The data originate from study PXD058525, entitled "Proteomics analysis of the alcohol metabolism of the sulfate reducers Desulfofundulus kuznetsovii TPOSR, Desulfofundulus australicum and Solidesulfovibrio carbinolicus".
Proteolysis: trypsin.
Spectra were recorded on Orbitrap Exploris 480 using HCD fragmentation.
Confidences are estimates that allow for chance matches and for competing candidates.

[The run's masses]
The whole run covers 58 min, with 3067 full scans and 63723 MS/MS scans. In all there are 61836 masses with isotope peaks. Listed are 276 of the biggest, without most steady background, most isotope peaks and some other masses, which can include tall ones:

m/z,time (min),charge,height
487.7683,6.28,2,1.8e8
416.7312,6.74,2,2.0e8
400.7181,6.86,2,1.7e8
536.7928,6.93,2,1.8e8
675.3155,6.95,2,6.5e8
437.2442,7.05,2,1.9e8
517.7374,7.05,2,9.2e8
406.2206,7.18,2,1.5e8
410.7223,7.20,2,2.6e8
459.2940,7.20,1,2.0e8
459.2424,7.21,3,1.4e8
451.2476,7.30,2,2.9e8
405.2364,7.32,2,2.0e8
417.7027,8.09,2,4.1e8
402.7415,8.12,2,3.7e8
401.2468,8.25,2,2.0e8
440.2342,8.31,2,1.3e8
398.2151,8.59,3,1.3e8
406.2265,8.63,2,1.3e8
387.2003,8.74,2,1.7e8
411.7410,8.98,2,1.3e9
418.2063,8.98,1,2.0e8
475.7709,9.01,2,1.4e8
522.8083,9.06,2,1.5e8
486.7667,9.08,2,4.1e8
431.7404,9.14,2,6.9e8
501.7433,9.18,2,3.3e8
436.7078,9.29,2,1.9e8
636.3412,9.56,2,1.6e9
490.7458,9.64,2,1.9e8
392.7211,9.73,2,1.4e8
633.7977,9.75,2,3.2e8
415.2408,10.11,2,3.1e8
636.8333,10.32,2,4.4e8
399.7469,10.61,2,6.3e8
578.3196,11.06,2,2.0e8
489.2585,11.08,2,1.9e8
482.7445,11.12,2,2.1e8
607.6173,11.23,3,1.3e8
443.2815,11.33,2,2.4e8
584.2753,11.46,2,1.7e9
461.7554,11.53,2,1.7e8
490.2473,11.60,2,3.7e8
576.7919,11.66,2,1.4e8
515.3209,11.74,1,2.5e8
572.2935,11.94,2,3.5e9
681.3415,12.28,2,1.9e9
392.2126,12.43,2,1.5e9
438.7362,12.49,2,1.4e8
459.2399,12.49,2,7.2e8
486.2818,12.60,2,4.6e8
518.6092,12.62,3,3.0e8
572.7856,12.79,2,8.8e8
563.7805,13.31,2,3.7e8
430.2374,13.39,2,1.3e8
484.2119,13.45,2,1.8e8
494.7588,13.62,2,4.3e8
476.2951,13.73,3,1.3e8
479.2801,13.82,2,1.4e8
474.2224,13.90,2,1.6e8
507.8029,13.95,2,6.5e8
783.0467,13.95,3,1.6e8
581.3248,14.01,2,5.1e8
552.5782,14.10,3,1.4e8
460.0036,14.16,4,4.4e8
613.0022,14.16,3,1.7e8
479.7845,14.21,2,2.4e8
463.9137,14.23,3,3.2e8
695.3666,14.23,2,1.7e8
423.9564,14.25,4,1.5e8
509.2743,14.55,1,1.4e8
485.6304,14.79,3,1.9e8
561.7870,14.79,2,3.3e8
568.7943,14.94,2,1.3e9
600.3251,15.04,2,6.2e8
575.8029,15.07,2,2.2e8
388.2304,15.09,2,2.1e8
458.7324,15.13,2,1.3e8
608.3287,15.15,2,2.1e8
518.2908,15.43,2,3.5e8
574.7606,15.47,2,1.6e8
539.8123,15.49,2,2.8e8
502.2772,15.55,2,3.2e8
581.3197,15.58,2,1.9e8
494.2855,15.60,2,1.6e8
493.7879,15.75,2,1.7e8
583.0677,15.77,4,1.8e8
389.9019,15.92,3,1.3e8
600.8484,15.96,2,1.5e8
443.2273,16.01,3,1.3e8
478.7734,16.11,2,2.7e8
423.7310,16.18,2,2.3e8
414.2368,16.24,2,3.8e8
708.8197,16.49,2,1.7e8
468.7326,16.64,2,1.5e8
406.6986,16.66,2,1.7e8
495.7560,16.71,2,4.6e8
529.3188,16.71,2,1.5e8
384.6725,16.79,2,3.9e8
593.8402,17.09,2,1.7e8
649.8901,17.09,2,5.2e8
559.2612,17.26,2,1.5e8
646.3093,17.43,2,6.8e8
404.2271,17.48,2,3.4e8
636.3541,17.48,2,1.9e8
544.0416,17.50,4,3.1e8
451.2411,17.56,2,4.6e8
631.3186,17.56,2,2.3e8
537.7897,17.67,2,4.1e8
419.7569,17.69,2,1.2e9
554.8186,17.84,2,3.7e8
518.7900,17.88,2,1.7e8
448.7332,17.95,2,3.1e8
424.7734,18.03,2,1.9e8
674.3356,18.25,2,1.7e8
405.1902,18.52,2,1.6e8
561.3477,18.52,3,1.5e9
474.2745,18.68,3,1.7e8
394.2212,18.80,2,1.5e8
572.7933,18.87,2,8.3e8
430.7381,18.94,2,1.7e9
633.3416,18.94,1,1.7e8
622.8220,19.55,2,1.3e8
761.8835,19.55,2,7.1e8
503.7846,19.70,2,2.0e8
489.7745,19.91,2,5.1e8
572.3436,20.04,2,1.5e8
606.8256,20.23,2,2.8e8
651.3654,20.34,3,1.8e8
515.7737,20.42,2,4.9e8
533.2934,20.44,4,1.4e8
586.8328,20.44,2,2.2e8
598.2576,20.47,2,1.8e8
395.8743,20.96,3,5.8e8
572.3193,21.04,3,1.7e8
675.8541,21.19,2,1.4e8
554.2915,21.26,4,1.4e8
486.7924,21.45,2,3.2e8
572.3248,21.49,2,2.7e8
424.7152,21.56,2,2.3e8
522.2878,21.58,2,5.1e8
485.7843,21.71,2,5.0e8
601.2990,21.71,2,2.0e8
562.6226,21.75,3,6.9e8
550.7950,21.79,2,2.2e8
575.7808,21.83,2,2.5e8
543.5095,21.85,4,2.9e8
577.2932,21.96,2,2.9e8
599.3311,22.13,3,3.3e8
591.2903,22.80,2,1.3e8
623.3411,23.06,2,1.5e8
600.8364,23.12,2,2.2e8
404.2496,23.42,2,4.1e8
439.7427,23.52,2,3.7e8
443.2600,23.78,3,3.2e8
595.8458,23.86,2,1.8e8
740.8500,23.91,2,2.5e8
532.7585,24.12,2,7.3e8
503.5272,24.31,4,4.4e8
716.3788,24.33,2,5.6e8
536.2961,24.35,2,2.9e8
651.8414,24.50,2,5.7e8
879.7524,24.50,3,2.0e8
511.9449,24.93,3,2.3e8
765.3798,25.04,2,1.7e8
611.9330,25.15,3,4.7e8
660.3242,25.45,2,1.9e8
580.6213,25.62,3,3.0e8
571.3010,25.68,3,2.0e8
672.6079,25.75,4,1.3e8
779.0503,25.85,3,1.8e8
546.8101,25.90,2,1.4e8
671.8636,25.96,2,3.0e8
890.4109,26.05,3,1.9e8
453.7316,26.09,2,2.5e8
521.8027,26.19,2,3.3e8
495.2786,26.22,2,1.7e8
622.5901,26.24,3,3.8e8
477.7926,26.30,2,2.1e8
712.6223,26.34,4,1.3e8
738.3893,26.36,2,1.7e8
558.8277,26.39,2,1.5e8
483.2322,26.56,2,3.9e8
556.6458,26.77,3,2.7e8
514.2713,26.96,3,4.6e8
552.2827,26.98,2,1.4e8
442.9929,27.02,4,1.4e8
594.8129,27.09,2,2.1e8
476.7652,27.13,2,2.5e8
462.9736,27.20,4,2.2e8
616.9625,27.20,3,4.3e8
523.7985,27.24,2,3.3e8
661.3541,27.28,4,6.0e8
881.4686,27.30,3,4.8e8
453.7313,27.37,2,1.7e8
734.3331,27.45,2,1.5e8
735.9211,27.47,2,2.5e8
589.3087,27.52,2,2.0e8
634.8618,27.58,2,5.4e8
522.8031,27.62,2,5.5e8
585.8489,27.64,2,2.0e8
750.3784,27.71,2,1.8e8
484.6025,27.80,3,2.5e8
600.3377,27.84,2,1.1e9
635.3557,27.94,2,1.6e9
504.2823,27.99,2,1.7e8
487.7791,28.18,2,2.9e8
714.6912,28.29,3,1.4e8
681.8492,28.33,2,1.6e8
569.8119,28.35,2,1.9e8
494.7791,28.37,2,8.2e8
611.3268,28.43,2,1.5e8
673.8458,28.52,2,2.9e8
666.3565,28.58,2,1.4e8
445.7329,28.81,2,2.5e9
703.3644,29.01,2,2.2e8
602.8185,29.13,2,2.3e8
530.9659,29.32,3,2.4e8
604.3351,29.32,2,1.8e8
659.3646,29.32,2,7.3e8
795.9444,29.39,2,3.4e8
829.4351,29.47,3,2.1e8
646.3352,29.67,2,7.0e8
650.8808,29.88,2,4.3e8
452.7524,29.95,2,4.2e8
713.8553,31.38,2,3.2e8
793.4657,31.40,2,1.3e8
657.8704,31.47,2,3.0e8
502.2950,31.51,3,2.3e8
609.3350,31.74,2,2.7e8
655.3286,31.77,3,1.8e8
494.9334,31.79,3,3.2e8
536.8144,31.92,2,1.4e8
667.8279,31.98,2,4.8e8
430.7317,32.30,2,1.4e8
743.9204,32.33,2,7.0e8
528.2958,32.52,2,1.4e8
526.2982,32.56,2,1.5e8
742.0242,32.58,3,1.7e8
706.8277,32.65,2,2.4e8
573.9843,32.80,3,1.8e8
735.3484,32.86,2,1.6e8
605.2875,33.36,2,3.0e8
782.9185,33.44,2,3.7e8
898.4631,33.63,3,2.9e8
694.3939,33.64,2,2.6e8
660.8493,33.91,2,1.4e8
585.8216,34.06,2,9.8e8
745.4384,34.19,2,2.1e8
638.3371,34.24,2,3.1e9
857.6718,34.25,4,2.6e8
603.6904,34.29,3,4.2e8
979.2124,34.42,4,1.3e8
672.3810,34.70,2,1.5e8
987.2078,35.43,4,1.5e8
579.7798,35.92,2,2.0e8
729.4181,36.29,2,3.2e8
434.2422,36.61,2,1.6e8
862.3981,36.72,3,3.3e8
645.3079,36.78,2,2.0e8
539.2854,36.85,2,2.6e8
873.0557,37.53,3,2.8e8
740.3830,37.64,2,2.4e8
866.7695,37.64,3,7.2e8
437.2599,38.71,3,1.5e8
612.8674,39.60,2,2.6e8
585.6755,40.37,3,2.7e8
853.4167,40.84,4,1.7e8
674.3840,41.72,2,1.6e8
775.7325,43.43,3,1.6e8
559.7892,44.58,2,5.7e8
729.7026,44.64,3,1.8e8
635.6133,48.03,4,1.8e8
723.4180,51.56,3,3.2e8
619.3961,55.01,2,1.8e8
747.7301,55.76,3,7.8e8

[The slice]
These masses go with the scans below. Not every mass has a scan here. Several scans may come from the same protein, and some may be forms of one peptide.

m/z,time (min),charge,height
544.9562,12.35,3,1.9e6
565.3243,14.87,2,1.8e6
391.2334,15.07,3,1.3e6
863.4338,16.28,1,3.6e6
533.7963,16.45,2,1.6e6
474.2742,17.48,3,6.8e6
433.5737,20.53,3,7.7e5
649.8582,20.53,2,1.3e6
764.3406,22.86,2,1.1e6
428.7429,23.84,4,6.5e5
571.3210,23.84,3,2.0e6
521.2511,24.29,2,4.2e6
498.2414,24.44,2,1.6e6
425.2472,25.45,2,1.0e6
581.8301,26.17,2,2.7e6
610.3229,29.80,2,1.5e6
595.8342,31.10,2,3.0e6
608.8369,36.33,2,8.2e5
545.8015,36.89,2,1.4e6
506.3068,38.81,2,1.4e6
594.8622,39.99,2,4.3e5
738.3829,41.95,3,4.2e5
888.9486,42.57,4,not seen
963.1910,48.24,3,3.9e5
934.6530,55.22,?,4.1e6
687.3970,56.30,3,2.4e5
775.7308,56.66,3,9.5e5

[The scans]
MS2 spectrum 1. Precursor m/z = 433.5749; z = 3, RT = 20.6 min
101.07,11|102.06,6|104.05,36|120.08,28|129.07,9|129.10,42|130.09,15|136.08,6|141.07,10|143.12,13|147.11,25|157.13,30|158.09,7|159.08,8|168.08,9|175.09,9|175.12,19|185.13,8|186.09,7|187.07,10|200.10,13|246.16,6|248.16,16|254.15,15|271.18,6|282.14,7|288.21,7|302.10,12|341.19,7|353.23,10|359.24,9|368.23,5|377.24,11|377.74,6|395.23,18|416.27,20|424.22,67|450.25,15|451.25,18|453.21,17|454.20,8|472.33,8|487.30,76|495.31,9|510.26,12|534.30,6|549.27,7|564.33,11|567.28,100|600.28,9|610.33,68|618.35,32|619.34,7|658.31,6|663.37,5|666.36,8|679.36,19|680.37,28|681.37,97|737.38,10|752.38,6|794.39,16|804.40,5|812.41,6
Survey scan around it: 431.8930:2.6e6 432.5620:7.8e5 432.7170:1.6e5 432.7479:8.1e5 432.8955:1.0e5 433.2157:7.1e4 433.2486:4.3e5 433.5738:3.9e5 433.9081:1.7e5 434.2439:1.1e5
Leading candidate: RPVAADAMAQLR (very high, 99%)
Protein: Phosphate uptake regulator PhoU (C3Y92_05230, A0A4P6HJB1, Solidesulfovibrio carbinolicus)
Fragment assignments:
mz,ion
101.07,immonium Q
104.05,immonium M
158.09,y(1)-NH3
175.12,y(1)
248.16,b(5)²⁺
271.18,y(2)-NH3
288.21,y(2)
341.19,b(7)²⁺
353.23,b(3)
416.27,y(3)
487.30,y(4)
495.31,b(5)
610.33,b(6)
618.35,y(5)
663.37,b(7)-H2O
681.37,b(7)
812.41,b(8)

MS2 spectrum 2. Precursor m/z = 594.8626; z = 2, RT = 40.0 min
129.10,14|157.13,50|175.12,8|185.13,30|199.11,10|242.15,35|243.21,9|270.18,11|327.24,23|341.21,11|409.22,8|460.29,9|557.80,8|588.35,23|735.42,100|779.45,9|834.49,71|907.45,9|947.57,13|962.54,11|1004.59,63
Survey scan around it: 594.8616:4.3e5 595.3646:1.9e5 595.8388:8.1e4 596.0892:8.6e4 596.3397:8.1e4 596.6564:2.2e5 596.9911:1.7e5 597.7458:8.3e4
Leading candidate: ALGLVFQALTR (very high, 99%)
Protein: Phosphate uptake regulator PhoU (C3Y92_05230, A0A4P6HJB1, Solidesulfovibrio carbinolicus)
Fragment assignments:
mz,ion
157.13,a(2)
175.12,y(1)
185.13,b(2)
242.15,b(3)
270.18,internal-GLV
409.22,y(7)-NH3²⁺
460.29,y(4)
588.35,y(5)
735.42,y(6)
834.49,y(7)
947.57,y(8)
1004.59,y(9)

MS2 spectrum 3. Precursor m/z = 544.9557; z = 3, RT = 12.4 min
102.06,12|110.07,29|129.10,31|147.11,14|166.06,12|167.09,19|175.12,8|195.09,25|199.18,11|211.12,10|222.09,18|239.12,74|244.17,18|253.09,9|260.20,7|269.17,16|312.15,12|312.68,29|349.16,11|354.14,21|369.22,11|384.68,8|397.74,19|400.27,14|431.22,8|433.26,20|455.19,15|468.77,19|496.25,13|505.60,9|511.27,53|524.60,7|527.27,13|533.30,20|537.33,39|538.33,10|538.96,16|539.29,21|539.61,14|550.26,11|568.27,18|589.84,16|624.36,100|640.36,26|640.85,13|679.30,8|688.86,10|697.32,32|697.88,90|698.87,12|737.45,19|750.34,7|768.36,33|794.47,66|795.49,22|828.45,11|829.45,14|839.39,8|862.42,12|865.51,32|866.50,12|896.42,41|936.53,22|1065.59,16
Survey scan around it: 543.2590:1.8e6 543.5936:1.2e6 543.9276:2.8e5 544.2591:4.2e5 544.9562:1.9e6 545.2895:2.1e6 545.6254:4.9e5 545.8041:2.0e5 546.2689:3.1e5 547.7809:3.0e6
Leading candidate: THDTIEAAGLSHRPK (very high, 99%)
Protein: YcaO domain-containing protein (C3Y92_13640, A0A4P6HLY3, Solidesulfovibrio carbinolicus)
Fragment assignments:
mz,ion
102.06,immonium E
110.07,immonium H
129.10,y(1)-H2O
147.11,y(1)
211.12,a(2)
239.12,b(2)
244.17,y(2)
253.09,internal-HD
269.17,y(4)²⁺
312.68,y(5)²⁺
349.16,b(6)²⁺
354.14,b(3)
369.22,y(6)²⁺
384.68,b(7)²⁺
397.74,y(7)²⁺
400.27,y(3)
433.26,y(8)²⁺
455.19,b(4)
468.77,y(9)²⁺
496.25,b(10)-H2O²⁺
511.27,y(14)³⁺
533.30,y(10)²⁺
537.33,y(4)
538.96,p-H2O³⁺
539.29,p-NH3³⁺
550.26,b(5)-H2O
568.27,b(5)
589.84,y(11)²⁺
624.36,y(5)
640.36,y(12)²⁺
679.30,b(6)-H2O
688.86,y(13)-H2O²⁺
697.32,b(6)
697.88,y(13)²⁺
737.45,y(6)
750.34,b(7)-H2O
768.36,b(7)
794.47,y(7)
839.39,b(8)
865.51,y(8)
896.42,b(9)
936.53,y(9)
1065.59,y(10)

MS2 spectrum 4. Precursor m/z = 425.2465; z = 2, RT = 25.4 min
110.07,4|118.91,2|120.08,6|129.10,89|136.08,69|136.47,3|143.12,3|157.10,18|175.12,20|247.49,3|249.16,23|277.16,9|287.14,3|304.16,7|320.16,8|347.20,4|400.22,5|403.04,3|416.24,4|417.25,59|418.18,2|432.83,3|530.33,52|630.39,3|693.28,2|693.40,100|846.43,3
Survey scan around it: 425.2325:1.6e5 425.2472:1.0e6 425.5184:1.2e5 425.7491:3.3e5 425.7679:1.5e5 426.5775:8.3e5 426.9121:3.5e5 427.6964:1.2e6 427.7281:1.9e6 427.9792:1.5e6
Leading candidate: GVYLLER (very high, 99%)
Protein: Phosphate uptake regulator PhoU (C3Y92_05230, A0A4P6HJB1, Solidesulfovibrio carbinolicus)
Fragment assignments:
mz,ion
129.10,a(2)
136.08,immonium Y
157.10,b(2)
175.12,y(1)
249.16,internal-YL-CO
277.16,internal-YL
287.14,y(2)-NH3
304.16,y(2)
320.16,b(3)
347.20,y(5)²⁺
400.22,y(3)-NH3
416.24,p-H2O²⁺
417.25,y(3)
530.33,y(4)
693.40,y(5)

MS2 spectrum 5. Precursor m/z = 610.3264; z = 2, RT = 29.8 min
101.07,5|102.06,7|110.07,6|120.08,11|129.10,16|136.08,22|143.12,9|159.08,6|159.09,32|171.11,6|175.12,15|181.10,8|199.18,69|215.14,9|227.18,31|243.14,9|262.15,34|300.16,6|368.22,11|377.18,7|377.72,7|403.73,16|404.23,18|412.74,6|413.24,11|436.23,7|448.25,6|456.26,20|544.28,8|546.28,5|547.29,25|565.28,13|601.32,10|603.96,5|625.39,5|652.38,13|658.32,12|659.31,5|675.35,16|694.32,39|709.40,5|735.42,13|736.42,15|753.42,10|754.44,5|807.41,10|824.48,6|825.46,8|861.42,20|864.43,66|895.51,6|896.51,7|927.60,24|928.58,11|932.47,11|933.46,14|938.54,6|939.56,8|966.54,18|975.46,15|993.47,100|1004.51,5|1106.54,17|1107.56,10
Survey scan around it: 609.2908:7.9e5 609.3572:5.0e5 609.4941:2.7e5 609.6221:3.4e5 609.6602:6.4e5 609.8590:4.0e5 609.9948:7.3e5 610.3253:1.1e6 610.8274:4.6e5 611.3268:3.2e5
Leading candidate: ILEGIEENFR (very high, 99%)
Protein: Phosphate uptake regulator PhoU (C3Y92_05230, A0A4P6HJB1, Solidesulfovibrio carbinolicus)
Fragment assignments:
mz,ion
102.06,immonium E
120.08,immonium F
143.12,internal-GI-CO
171.11,internal-GI
175.12,y(1)
199.18,a(2)
215.14,internal-LE-CO
227.18,b(2)
243.14,internal-LE
300.16,internal-LEG
413.24,b(4)
436.23,y(3)
565.28,y(4)
601.32,p-H2O²⁺
694.32,y(5)
807.41,y(6)
864.43,y(7)
975.46,y(8)-H2O
993.47,y(8)
1106.54,y(9)

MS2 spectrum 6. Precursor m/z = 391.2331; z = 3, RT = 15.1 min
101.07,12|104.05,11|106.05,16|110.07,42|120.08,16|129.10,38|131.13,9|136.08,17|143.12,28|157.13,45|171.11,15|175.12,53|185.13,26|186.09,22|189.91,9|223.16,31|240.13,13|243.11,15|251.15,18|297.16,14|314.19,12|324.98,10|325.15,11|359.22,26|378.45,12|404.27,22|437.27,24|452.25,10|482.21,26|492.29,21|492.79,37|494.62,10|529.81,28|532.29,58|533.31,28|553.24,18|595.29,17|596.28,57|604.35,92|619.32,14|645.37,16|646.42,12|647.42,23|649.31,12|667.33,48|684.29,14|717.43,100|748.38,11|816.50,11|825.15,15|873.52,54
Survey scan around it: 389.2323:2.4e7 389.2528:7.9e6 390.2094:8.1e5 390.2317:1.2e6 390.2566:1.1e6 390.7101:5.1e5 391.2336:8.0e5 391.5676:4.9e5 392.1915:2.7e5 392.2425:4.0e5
Leading candidate: LGQGVLAETKR (very high, 99%)
Protein: YcaO domain-containing protein (C3Y92_13640, A0A4P6HLY3, Solidesulfovibrio carbinolicus)
Fragment assignments:
mz,ion
101.07,immonium Q
143.12,a(2)
157.13,internal-LA-CO
171.11,b(2)
175.12,y(1)
185.13,internal-LA
186.09,internal-GQ
243.11,internal-GQG
359.22,y(6)²⁺
404.27,y(3)
437.27,y(8)²⁺
492.29,y(9)-H2O²⁺
492.79,y(9)-NH3²⁺
529.81,y(10)²⁺
533.31,y(4)
604.35,y(5)
717.43,y(6)
816.50,y(7)
873.52,y(8)

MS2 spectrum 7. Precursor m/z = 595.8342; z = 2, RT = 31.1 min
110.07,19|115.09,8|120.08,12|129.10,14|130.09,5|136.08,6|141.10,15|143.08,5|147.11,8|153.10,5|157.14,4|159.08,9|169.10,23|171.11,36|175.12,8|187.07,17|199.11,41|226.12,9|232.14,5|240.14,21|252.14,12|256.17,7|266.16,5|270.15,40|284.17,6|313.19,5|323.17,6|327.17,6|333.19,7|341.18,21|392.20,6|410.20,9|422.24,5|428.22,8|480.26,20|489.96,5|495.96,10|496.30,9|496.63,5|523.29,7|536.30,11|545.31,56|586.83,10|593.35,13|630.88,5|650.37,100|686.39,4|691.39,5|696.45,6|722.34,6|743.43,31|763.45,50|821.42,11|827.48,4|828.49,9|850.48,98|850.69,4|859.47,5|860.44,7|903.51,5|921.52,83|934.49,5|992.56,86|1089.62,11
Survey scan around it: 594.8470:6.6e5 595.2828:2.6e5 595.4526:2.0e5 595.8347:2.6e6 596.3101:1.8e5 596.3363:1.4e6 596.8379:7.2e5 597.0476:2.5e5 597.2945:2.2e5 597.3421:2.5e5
Leading candidate: TPAASLGLFTGR (very high, 99%)
Protein: YcaO domain-containing protein (C3Y92_13640, A0A4P6HLY3, Solidesulfovibrio carbinolicus)
Fragment assignments:
mz,ion
115.09,internal-AA-CO
120.08,immonium F
141.10,internal-PA-CO
143.08,internal-AA
159.08,internal-AS
169.10,internal-PA
171.11,a(2)
175.12,y(1)
199.11,b(2)
232.14,y(2)
240.14,internal-PAA
252.14,b(3)-H2O
270.15,b(3)
313.19,a(4)
323.17,b(4)-H2O
327.17,internal-PAAS
333.19,y(3)
341.18,b(4)
410.20,b(5)-H2O
428.22,b(5)
480.26,y(4)
523.29,b(6)-H2O
536.30,y(11)-H2O²⁺
545.31,y(11)²⁺
586.83,p-H2O²⁺
593.35,y(5)
650.37,y(6)
763.45,y(7)
850.48,y(8)
903.51,y(9)-H2O
921.52,y(9)
992.56,y(10)
1089.62,y(11)

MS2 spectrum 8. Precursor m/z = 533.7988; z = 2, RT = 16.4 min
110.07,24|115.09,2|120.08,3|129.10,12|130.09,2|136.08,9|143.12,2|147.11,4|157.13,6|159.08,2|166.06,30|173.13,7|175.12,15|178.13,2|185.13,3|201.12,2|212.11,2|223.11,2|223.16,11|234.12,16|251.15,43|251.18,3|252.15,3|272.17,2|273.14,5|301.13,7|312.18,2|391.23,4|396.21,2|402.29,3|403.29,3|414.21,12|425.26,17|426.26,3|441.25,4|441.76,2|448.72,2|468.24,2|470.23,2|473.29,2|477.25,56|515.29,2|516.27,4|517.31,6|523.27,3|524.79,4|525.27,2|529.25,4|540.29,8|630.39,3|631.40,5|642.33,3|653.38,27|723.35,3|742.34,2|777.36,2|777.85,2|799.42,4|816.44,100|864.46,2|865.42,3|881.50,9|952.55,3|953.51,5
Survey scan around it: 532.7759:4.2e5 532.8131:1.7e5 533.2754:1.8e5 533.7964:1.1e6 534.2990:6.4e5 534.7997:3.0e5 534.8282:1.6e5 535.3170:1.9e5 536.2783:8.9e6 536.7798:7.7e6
Leading candidate: IHYIDLHR (very high, 99%)
Protein: Phosphate uptake regulator PhoU (C3Y92_05230, A0A4P6HJB1, Solidesulfovibrio carbinolicus)
Fragment assignments:
mz,ion
110.07,immonium H
136.08,immonium Y
175.12,y(1)
223.16,a(2)
251.15,b(2)
273.14,internal-HY-CO
301.13,internal-HY
312.18,y(2)
396.21,b(3)-H2O
425.26,y(3)
477.25,y(7)²⁺
523.27,y(4)-NH3
524.79,p-H2O²⁺
529.25,internal-HYID
540.29,y(4)
642.33,b(5)
653.38,y(5)
799.42,y(6)-NH3
816.44,y(6)

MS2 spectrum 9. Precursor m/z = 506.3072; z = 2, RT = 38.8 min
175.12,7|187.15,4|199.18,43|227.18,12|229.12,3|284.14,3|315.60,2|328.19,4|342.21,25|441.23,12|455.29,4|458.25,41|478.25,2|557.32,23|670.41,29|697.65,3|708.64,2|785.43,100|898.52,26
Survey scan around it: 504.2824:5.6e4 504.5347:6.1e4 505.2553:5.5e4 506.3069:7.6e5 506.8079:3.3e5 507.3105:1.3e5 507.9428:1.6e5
Leading candidate: ILDLVPWR (very high, 99%)
Protein: YcaO domain-containing protein (C3Y92_13640, A0A4P6HLY3, Solidesulfovibrio carbinolicus)
Fragment assignments:
mz,ion
175.12,y(1)
199.18,a(2)
227.18,b(2)
229.12,internal-LD
284.14,internal-PW
328.19,internal-DLV
342.21,b(3)
441.23,y(3)-NH3
455.29,b(4)
458.25,y(3)
557.32,y(4)
670.41,y(5)
785.43,y(6)
898.52,y(7)

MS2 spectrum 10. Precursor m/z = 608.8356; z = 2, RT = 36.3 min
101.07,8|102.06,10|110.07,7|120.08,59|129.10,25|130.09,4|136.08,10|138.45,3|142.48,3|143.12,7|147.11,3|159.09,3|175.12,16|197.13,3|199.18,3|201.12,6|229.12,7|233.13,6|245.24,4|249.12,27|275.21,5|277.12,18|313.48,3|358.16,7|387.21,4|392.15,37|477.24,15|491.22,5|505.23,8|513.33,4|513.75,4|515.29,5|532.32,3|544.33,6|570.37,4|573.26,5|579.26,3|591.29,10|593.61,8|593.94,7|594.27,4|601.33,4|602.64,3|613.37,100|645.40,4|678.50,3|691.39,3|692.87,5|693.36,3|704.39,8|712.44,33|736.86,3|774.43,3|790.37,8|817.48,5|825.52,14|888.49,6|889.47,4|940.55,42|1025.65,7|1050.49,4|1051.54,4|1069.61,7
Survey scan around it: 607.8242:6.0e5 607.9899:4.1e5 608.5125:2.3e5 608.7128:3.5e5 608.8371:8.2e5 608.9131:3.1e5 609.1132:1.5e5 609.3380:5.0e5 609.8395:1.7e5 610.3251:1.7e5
Leading candidate: FEDIVPILDR (very high, 99%)
Protein: YcaO domain-containing protein (C3Y92_13640, A0A4P6HLY3, Solidesulfovibrio carbinolicus)
Fragment assignments:
mz,ion
102.06,immonium E
120.08,immonium F
175.12,y(1)
197.13,internal-VP
201.12,internal-DI-CO
229.12,internal-DI
249.12,a(2)
277.12,b(2)
358.16,internal-EDI
392.15,b(3)
477.24,a(4)
505.23,b(4)
613.37,y(5)
712.44,y(6)
825.52,y(7)
940.55,y(8)

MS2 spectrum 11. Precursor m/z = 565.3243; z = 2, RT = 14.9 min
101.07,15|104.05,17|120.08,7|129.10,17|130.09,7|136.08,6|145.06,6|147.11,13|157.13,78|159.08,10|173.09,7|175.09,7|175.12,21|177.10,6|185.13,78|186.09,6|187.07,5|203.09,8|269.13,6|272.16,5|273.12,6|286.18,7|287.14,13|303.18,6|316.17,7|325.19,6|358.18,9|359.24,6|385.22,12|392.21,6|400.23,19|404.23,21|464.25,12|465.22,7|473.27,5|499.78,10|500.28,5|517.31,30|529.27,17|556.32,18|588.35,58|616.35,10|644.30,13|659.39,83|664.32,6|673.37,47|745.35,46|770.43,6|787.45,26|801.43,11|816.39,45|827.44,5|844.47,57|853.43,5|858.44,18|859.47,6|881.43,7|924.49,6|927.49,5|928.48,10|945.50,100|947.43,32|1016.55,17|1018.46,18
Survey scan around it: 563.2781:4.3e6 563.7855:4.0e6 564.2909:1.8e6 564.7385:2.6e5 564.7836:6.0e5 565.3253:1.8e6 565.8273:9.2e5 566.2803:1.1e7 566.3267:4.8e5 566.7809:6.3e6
Leading candidate: LATGQAALTQR (very high, 99%)
Protein: MarR family transcriptional regulator (C3Y92_13045, A0A4P6HLS3, Solidesulfovibrio carbinolicus)
Fragment assignments:
mz,ion
101.07,immonium Q
157.13,a(2)
159.08,internal-TG
173.09,internal-AT
175.12,y(1)
185.13,b(2)
186.09,internal-GQ
269.13,internal-TGQ-H2O
286.18,b(3)
287.14,internal-TGQ
303.18,y(2)
325.19,b(4)-H2O
385.22,y(7)-H2O²⁺
404.23,y(3)
499.78,y(10)-H2O²⁺
500.28,y(4)-NH3
517.31,y(4)
556.32,p-H2O²⁺
588.35,y(5)
659.39,y(6)
787.45,y(7)
827.44,y(8)-NH3
844.47,y(8)
928.48,y(9)-NH3
1016.55,y(10)
Looks chimeric with: LAMATDEPQR (2+, m/z 566.28): b(3) 316.17, y(3) 400.23, y(4) 529.27, y(5) 644.30, y(6) 745.35, y(7) 816.39, y(8) 947.43, y(9) 1018.46

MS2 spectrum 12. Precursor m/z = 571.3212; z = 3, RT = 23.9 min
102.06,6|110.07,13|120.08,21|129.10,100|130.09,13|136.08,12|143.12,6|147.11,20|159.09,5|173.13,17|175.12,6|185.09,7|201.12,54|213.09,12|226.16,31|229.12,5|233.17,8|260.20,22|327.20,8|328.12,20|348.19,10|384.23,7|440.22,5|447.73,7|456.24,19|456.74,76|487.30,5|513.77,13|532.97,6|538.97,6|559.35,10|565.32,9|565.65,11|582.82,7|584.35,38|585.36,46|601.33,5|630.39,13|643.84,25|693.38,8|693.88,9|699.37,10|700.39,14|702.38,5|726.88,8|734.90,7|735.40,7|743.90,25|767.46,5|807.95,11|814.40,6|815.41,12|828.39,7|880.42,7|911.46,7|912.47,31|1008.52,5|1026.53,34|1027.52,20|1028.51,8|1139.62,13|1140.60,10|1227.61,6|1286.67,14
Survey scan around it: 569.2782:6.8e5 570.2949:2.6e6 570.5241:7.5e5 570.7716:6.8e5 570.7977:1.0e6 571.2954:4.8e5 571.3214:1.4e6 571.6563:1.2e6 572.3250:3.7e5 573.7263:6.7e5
Leading candidate: PKTVFLGSDHAGLELK (very high, 99%)
Protein: Ribose 5-phosphate isomerase B (rpiB, A0A4P6I1B0, Solidesulfovibrio carbinolicus)
Fragment assignments:
mz,ion
102.06,immonium E
110.07,immonium H
120.08,immonium F
129.10,y(1)-H2O
130.09,y(1)-NH3
147.11,y(1)
226.16,b(2)
260.20,y(2)
327.20,b(3)
348.19,internal-TVF
384.23,y(7)²⁺
513.77,y(10)²⁺
559.35,y(5)
565.32,p-H2O³⁺
565.65,p-NH3³⁺
630.39,y(6)
643.84,y(12)²⁺
693.38,y(13)²⁺
693.88,y(13)²⁺ iso1
726.88,b(14)²⁺
734.90,y(14)-H2O²⁺
735.40,y(14)-H2O²⁺ iso1
743.90,y(14)²⁺
807.95,y(15)²⁺
1008.52,y(10)-H2O
1026.53,y(10)
1139.62,y(11)
1286.67,y(12)

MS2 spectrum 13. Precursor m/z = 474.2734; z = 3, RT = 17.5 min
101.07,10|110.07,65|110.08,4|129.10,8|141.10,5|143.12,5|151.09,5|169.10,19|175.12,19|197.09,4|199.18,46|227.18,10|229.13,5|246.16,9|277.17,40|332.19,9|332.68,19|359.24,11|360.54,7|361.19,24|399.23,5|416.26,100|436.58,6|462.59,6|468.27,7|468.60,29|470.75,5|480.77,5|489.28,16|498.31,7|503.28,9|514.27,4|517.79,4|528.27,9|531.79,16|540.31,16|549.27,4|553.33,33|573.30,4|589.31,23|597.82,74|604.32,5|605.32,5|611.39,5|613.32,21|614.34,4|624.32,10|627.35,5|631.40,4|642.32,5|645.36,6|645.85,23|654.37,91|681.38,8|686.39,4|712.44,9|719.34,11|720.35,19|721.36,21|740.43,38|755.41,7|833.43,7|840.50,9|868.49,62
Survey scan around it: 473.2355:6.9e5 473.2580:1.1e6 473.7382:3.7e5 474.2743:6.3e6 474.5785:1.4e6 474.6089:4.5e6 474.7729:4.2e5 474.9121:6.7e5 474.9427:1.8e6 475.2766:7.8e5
Leading candidate: LLDRLEQHGIAR (very high, 99%)
Protein: MarR family transcriptional regulator (C3Y92_13045, A0A4P6HLS3, Solidesulfovibrio carbinolicus)
Fragment assignments:
mz,ion
101.07,immonium Q
110.07,immonium H
175.12,y(1)
199.18,a(2)
227.18,b(2)
229.13,y(2)-NH3
246.16,y(2)
277.17,y(5)²⁺
332.68,y(6)-NH3²⁺
359.24,y(3)
360.54,y(9)³⁺
399.23,y(4)-NH3
416.26,y(4)
436.58,y(11)³⁺
468.27,p-H2O³⁺
468.60,p-NH3³⁺
498.31,b(4)
503.28,b(8)²⁺
514.27,internal-DRLE
531.79,b(9)²⁺
540.31,y(9)²⁺
589.31,y(10)-NH3²⁺
597.82,y(10)²⁺
611.39,b(5)
645.36,y(11)-H2O²⁺
645.85,y(11)-NH3²⁺
654.37,y(11)²⁺
681.38,y(6)
712.44,a(6)
740.43,b(6)
840.50,a(7)
868.49,b(7)

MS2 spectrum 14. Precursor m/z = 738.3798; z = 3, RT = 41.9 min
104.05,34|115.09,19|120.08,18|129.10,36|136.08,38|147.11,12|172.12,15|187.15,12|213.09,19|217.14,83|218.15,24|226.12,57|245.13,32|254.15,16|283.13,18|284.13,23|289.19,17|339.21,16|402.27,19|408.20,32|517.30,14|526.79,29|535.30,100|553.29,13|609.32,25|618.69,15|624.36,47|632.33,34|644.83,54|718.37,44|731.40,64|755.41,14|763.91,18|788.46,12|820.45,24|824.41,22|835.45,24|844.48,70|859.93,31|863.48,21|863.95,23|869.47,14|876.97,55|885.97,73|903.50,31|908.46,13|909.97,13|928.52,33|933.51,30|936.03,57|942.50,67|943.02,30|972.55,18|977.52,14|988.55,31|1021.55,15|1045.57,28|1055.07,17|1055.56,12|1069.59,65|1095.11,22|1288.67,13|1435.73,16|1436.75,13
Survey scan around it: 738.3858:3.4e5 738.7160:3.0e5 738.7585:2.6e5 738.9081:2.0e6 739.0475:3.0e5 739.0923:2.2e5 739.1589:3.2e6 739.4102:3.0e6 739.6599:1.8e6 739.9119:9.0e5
Leading candidate: AAGHAGRPWEALAFPDAVLTY (high, 90%)
Protein: Phosphate uptake regulator PhoU (C3Y92_05230, A0A4P6HJB1, Solidesulfovibrio carbinolicus)
Fragment assignments:
mz,ion
115.09,a(2)
120.08,immonium F
136.08,immonium Y
283.13,y(2)
408.20,b(5)
609.32,b(12)²⁺
644.83,b(13)²⁺
718.37,b(8)
824.41,b(16)²⁺
859.93,b(17)²⁺
1288.67,b(13)
1435.73,b(14)
Looks chimeric with: MLYLDKVNPADRPGVTIPQLVDDLAAK (4+, m/z 738.91): y(1) 147.11, y(2) 218.15, b(2) 245.13, y(3) 289.19, y(4) 402.27, y(5) 517.30, y(6) 632.33, y(7) 731.40, y(8) 844.48, y(9) 972.55, b(8) 977.52, y(10) 1069.59

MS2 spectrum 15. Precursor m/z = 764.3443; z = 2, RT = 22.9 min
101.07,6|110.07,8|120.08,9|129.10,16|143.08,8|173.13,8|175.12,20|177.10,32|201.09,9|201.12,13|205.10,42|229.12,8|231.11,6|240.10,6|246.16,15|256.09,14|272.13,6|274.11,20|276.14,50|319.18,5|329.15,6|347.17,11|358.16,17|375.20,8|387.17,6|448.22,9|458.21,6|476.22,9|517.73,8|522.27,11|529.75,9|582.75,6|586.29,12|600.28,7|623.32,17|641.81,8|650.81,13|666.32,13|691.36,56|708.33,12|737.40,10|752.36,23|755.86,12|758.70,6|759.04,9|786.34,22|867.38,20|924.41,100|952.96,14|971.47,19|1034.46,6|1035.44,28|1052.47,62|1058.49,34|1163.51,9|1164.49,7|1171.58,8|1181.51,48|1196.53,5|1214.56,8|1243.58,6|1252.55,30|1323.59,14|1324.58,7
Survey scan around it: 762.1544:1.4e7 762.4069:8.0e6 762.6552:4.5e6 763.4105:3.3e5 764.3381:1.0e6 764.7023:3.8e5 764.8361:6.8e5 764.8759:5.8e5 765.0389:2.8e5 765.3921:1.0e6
Leading candidate: GFAAEQGDETFEAR (very high, 99%)
Protein: Phosphate uptake regulator PhoU (C3Y92_05230, A0A4P6HJB1, Solidesulfovibrio carbinolicus)
Fragment assignments:
mz,ion
101.07,immonium Q
120.08,immonium F
143.08,internal-AA
175.12,y(1)
177.10,a(2)
201.09,internal-AE
205.10,b(2)
246.16,y(2)
272.13,internal-AAE
276.14,b(3)
319.18,a(4)
329.15,internal-AEQ
347.17,b(4)
375.20,y(3)
448.22,a(5)
458.21,b(5)-H2O
476.22,b(5)
517.73,y(9)-H2O²⁺
522.27,y(4)
582.75,y(10)-NH3²⁺
623.32,y(5)
752.36,y(6)
867.38,y(7)
924.41,y(8)
1034.46,y(9)-H2O
1035.44,y(9)-NH3
1052.47,y(9)
1163.51,y(10)-H2O
1164.49,y(10)-NH3
1181.51,y(10)
1252.55,y(11)
1323.59,y(12)

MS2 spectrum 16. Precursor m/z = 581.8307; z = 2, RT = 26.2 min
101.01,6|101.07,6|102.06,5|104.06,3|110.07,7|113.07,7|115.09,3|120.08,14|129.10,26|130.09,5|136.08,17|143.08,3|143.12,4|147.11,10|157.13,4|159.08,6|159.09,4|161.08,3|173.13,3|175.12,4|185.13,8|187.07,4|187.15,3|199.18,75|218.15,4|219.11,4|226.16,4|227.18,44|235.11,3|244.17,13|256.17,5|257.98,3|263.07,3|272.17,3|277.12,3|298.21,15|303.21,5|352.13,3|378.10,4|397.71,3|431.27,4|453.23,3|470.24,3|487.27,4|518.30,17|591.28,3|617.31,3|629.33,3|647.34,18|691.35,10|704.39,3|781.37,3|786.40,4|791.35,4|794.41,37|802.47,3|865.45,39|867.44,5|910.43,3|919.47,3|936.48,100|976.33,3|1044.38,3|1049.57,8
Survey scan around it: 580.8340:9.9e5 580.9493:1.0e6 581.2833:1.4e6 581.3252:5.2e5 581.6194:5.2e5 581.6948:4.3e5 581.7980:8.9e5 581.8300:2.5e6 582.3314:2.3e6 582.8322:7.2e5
Leading candidate: LLAAFESQGVK (very high, 99%)
Protein: YcaO domain-containing protein (C3Y92_13640, A0A4P6HLY3, Solidesulfovibrio carbinolicus)
Fragment assignments:
mz,ion
101.07,immonium Q
102.06,immonium E
115.09,internal-AA-CO
120.08,immonium F
129.10,y(1)-H2O
130.09,y(1)-NH3
143.08,internal-AA
147.11,y(1)
157.13,internal-LA-CO
185.13,internal-LA
199.18,a(2)
219.11,internal-AF
227.18,b(2)
256.17,internal-LAA
277.12,internal-FE
298.21,b(3)
303.21,y(3)
397.71,y(7)²⁺
431.27,y(4)
518.30,y(5)
629.33,y(6)-H2O
647.34,y(6)
794.41,y(7)
865.45,y(8)
936.48,y(9)
1049.57,y(10)

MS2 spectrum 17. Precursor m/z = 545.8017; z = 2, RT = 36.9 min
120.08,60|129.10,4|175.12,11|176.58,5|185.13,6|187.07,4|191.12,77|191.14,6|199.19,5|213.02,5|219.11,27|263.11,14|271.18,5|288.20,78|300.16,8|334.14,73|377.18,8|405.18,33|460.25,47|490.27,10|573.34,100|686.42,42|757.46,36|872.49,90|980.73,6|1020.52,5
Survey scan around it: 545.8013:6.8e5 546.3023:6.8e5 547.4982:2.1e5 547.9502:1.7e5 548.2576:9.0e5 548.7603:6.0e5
Leading candidate: AFDAILGDLR (very high, 99%)
Protein: Phosphate uptake regulator PhoU (C3Y92_05230, A0A4P6HJB1, Solidesulfovibrio carbinolicus)
Fragment assignments:
mz,ion
120.08,immonium F
175.12,y(1)
185.13,internal-AI
187.07,internal-DA
191.12,a(2)
219.11,b(2)
263.11,internal-FD
271.18,y(2)-NH3
288.20,y(2)
300.16,internal-DAI
334.14,b(3)
377.18,a(4)
405.18,b(4)
460.25,y(4)
573.34,y(5)
686.42,y(6)
757.46,y(7)
872.49,y(8)

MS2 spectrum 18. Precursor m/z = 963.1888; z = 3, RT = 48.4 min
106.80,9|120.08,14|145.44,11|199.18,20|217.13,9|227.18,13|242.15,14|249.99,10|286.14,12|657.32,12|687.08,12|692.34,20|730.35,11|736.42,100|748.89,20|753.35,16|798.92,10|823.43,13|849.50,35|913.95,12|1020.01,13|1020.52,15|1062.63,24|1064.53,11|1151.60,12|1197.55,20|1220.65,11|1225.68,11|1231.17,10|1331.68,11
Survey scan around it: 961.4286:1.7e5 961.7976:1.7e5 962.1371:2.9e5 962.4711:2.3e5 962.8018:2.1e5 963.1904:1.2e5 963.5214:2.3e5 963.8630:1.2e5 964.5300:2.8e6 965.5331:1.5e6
Leading candidate: LLTVDTTHPELGLSANYNVIPGFLFR (low, 60%)
Protein: YcaO domain-containing protein (C3Y92_13640, A0A4P6HLY3, Solidesulfovibrio carbinolicus), if the peptide is right
Fragment assignments:
mz,ion
120.08,immonium F
199.18,a(2)
227.18,b(2)
736.42,y(6)
823.43,b(16)-NH3²⁺
849.50,y(7)
1020.01,b(19)²⁺
1062.63,y(9)
1220.65,b(11)
1225.68,y(10)

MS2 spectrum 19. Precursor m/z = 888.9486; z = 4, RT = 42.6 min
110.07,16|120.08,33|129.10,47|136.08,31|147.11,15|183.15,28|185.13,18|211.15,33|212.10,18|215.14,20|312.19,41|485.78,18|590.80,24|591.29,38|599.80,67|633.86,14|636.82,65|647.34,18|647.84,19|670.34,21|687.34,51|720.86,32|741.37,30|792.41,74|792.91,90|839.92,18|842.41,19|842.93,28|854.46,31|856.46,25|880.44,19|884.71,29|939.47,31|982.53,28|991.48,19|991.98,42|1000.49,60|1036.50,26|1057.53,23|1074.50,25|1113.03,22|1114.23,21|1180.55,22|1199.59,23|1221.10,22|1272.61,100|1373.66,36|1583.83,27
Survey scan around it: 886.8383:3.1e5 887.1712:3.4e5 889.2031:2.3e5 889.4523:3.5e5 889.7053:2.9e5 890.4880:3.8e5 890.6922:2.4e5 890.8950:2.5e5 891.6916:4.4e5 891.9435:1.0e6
Leading candidate: IHQYQALQDTLELGEETPITPGDFHSIWGTR (high, 90%)
Protein: Phosphate uptake regulator PhoU (C3Y92_05230, A0A4P6HJB1, Solidesulfovibrio carbinolicus)
Fragment assignments:
mz,ion
110.07,immonium H
120.08,immonium F
136.08,immonium Y
183.15,internal-PI-CO
185.13,internal-AL
211.15,internal-PI
215.14,internal-TL
312.19,internal-TPI
590.80,b(10)-H2O²⁺
591.29,b(10)-NH3²⁺
599.80,b(10)²⁺
636.82,y(11)²⁺
647.34,b(11)-H2O²⁺
647.84,b(11)-H2O²⁺ iso1
670.34,b(5)
687.34,y(12)²⁺
720.86,b(12)²⁺
741.37,b(6)
792.41,y(14)²⁺
792.91,y(14)²⁺ iso1
842.93,y(15)²⁺
854.46,b(7)
982.53,b(8)
991.48,y(18)-H2O²⁺
991.98,y(18)-NH3²⁺
1000.49,y(18)²⁺
1113.03,y(20)-NH3²⁺
1272.61,y(11)
1373.66,y(12)

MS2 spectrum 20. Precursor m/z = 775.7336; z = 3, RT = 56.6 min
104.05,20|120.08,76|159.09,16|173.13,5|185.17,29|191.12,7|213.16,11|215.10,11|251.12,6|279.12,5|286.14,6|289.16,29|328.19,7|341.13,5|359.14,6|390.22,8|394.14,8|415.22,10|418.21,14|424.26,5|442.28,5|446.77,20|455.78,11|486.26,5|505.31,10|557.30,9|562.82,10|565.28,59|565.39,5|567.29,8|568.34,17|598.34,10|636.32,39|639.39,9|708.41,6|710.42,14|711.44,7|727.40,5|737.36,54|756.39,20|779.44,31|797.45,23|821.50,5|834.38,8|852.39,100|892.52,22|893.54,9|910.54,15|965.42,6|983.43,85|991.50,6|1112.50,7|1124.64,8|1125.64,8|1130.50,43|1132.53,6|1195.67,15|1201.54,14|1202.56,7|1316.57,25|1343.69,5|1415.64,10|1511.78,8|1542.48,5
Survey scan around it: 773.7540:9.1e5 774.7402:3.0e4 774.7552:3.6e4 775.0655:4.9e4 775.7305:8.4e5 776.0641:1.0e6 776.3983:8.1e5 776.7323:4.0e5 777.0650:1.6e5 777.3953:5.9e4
Leading candidate: VIGQGLAASIVDAFMDTAFEGGR (high, 90%)
Protein: Ribose 5-phosphate isomerase B (rpiB, A0A4P6I1B0, Solidesulfovibrio carbinolicus)
Fragment assignments:
mz,ion
104.05,immonium M
120.08,immonium F
185.17,a(2)
213.16,b(2)
215.10,internal-VD
251.12,internal-FM-CO
279.12,internal-FM
286.14,internal-VDA
289.16,y(3)
328.19,internal-IVD
394.14,internal-FMD
415.22,internal-SIVD
418.21,y(4)
565.28,y(5)
568.34,b(6)
636.32,y(6)
639.39,b(7)
710.42,b(8)
737.36,y(7)
779.44,b(9)-H2O
797.45,b(9)
834.38,y(8)-H2O
852.39,y(8)
892.52,b(10)-H2O
910.54,b(10)
965.42,y(9)-H2O
983.43,y(9)
1112.50,y(10)-H2O
1124.64,b(12)
1125.64,b(12) iso1
1130.50,y(10)
1195.67,b(13)
1201.54,y(11)
1316.57,y(12)
1415.64,y(13)

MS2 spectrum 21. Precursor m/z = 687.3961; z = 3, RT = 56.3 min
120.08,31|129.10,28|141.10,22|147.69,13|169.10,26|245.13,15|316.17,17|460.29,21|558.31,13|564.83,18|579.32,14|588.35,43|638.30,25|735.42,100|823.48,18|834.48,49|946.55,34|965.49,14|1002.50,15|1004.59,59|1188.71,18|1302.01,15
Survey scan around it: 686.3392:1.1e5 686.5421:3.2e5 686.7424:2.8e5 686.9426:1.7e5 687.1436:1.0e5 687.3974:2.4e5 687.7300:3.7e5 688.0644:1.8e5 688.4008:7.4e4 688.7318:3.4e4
Against scan 2, this peptide measures about 871.46 Da heavier. Shared peaks include scan 2's y(4), y(5), y(6), y(7) and y(9).
Leading candidate: APFVDVDKALGLVFQALTR (high, 90%)
Protein: Phosphate uptake regulator PhoU (C3Y92_05230, A0A4P6HJB1, Solidesulfovibrio carbinolicus)
Fragment assignments:
mz,ion
120.08,immonium F
141.10,a(2)
169.10,b(2)
245.13,internal-PF
316.17,b(3)
460.29,y(4)
588.35,y(5)
735.42,y(6)
834.48,y(7)
946.55,y(17)²⁺
1004.59,y(9)
1188.71,y(11)

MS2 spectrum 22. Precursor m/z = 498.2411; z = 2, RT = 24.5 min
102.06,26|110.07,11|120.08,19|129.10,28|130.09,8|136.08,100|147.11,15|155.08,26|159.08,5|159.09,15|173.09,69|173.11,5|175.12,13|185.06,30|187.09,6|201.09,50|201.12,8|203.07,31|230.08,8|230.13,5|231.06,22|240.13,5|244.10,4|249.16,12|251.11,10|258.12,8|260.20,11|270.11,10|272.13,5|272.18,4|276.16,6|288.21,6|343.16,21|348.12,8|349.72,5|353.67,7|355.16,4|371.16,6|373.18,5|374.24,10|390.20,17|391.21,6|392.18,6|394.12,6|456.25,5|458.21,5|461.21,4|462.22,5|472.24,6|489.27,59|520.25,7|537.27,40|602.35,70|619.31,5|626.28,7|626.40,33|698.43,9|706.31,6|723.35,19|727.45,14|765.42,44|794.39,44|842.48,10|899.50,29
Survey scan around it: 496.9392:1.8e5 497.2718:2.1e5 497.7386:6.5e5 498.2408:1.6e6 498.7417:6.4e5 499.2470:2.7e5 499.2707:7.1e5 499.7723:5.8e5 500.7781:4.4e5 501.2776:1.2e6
Leading candidate: DDYIDNLK (very high, 99%)
Protein: Phosphate uptake regulator PhoU (C3Y92_05230, A0A4P6HJB1, Solidesulfovibrio carbinolicus)
Fragment assignments:
mz,ion
129.10,y(1)-H2O
130.09,y(1)-NH3
136.08,immonium Y
147.11,y(1)
203.07,a(2)
231.06,b(2)
260.20,y(2)
343.16,internal-IDN
374.24,y(3)
392.18,internal-DYI
456.25,internal-IDNL
472.24,y(4)-NH3
489.27,y(4)
602.35,y(5)
765.42,y(6)

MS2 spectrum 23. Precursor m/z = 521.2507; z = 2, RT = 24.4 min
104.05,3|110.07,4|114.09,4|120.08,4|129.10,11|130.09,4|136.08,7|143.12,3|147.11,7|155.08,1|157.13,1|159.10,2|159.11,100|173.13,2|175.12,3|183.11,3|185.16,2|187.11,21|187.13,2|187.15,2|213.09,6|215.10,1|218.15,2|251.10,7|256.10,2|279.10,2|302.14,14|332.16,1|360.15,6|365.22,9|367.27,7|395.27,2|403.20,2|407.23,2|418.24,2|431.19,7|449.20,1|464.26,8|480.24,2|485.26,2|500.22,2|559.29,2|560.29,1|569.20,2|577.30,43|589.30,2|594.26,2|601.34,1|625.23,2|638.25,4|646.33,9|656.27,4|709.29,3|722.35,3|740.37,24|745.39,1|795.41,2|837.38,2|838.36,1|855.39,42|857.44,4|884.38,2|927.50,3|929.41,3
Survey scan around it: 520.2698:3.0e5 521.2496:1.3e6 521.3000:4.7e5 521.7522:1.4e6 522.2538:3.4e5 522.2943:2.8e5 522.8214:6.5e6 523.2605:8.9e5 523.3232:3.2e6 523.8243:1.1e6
Leading candidate: SVDYPDFAK (very high, 99%)
Protein: Ribose 5-phosphate isomerase B (rpiB, A0A4P6I1B0, Solidesulfovibrio carbinolicus)
Fragment assignments:
mz,ion
120.08,immonium F
129.10,y(1)-H2O
130.09,y(1)-NH3
136.08,immonium Y
147.11,y(1)
159.11,a(2)
187.11,b(2)
213.09,internal-PD
215.10,internal-VD
218.15,y(2)
251.10,internal-DY-CO
279.10,internal-DY
302.14,b(3)
360.15,internal-PDF
365.22,y(3)
431.19,internal-PDFA
480.24,y(4)
559.29,y(5)-H2O
577.30,y(5)
722.35,y(6)-H2O
740.37,y(6)
837.38,y(7)-H2O
838.36,y(7)-NH3
855.39,y(7)

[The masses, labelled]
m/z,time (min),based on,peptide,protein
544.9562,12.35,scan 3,THDTIEAAGLSHRPK,YcaO domain-containing protein (A0A4P6HLY3)
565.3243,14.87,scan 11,LATGQAALTQR,MarR family transcriptional regulator (A0A4P6HLS3)
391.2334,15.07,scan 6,LGQGVLAETKR,YcaO domain-containing protein (A0A4P6HLY3)
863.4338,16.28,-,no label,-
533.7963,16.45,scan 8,IHYIDLHR,Phosphate uptake regulator PhoU (A0A4P6HJB1)
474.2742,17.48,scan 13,LLDRLEQHGIAR,MarR family transcriptional regulator (A0A4P6HLS3)
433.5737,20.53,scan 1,RPVAADAMAQLR,Phosphate uptake regulator PhoU (A0A4P6HJB1)
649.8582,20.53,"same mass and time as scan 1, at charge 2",RPVAADAMAQLR,Phosphate uptake regulator PhoU (A0A4P6HJB1)
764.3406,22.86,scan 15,GFAAEQGDETFEAR,Phosphate uptake regulator PhoU (A0A4P6HJB1)
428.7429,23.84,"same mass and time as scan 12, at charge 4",PKTVFLGSDHAGLELK,rpiB
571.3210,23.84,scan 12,PKTVFLGSDHAGLELK,rpiB
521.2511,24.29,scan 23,SVDYPDFAK,rpiB
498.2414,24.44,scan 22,DDYIDNLK,Phosphate uptake regulator PhoU (A0A4P6HJB1)
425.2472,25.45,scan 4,GVYLLER,Phosphate uptake regulator PhoU (A0A4P6HJB1)
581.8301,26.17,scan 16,LLAAFESQGVK,YcaO domain-containing protein (A0A4P6HLY3)
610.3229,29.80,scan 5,ILEGIEENFR,Phosphate uptake regulator PhoU (A0A4P6HJB1)
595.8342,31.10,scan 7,TPAASLGLFTGR,YcaO domain-containing protein (A0A4P6HLY3)
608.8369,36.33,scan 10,FEDIVPILDR,YcaO domain-containing protein (A0A4P6HLY3)
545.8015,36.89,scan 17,AFDAILGDLR,Phosphate uptake regulator PhoU (A0A4P6HJB1)
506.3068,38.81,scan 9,ILDLVPWR,YcaO domain-containing protein (A0A4P6HLY3)
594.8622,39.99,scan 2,ALGLVFQALTR,Phosphate uptake regulator PhoU (A0A4P6HJB1)
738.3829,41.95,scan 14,AAGHAGRPWEALAFPDAVLTY,Phosphate uptake regulator PhoU (A0A4P6HJB1)
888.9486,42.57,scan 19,IHQYQALQDTLELGEETPITPGDFHSIWGTR,Phosphate uptake regulator PhoU (A0A4P6HJB1)
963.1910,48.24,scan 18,LLTVDTTHPELGLSANYNVIPGFLFR (uncertain),"YcaO domain-containing protein (A0A4P6HLY3), if the peptide is right"
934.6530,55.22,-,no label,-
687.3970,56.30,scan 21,APFVDVDKALGLVFQALTR,Phosphate uptake regulator PhoU (A0A4P6HJB1)
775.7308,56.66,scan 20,VIGQGLAASIVDAFMDTAFEGGR,rpiB

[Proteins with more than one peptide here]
- Scans 1, 2, 4, 5, 8, 14, 15, 17, 19, 21 and 22: 11 peptides of Phosphate uptake regulator PhoU (C3Y92_05230, A0A4P6HJB1, Solidesulfovibrio carbinolicus). These scans cover residues 3-12, 44-51, 116-134, 157-166, 209-239, 345-356, 424-431, 475-488 and 517-544 of its 544 residues.
- Scans 3, 6, 7, 9, 10 and 16: 6 peptides of YcaO domain-containing protein (C3Y92_13640, A0A4P6HLY3, Solidesulfovibrio carbinolicus). These scans cover residues 2-16, 42-52, 152-159, 237-247, 394-405 and 484-493 of its 582 residues. Scan 18 may belong here too.
- Scans 11 and 13: 2 peptides of MarR family transcriptional regulator (C3Y92_13045, A0A4P6HLS3, Solidesulfovibrio carbinolicus). These scans cover residues 52-62 and 78-89 of its 149 residues.
- Scans 12, 20 and 23: 3 peptides of Ribose 5-phosphate isomerase B (rpiB, A0A4P6I1B0, Solidesulfovibrio carbinolicus). These scans cover residues 2-17, 41-49 and 112-134 of its 151 residues.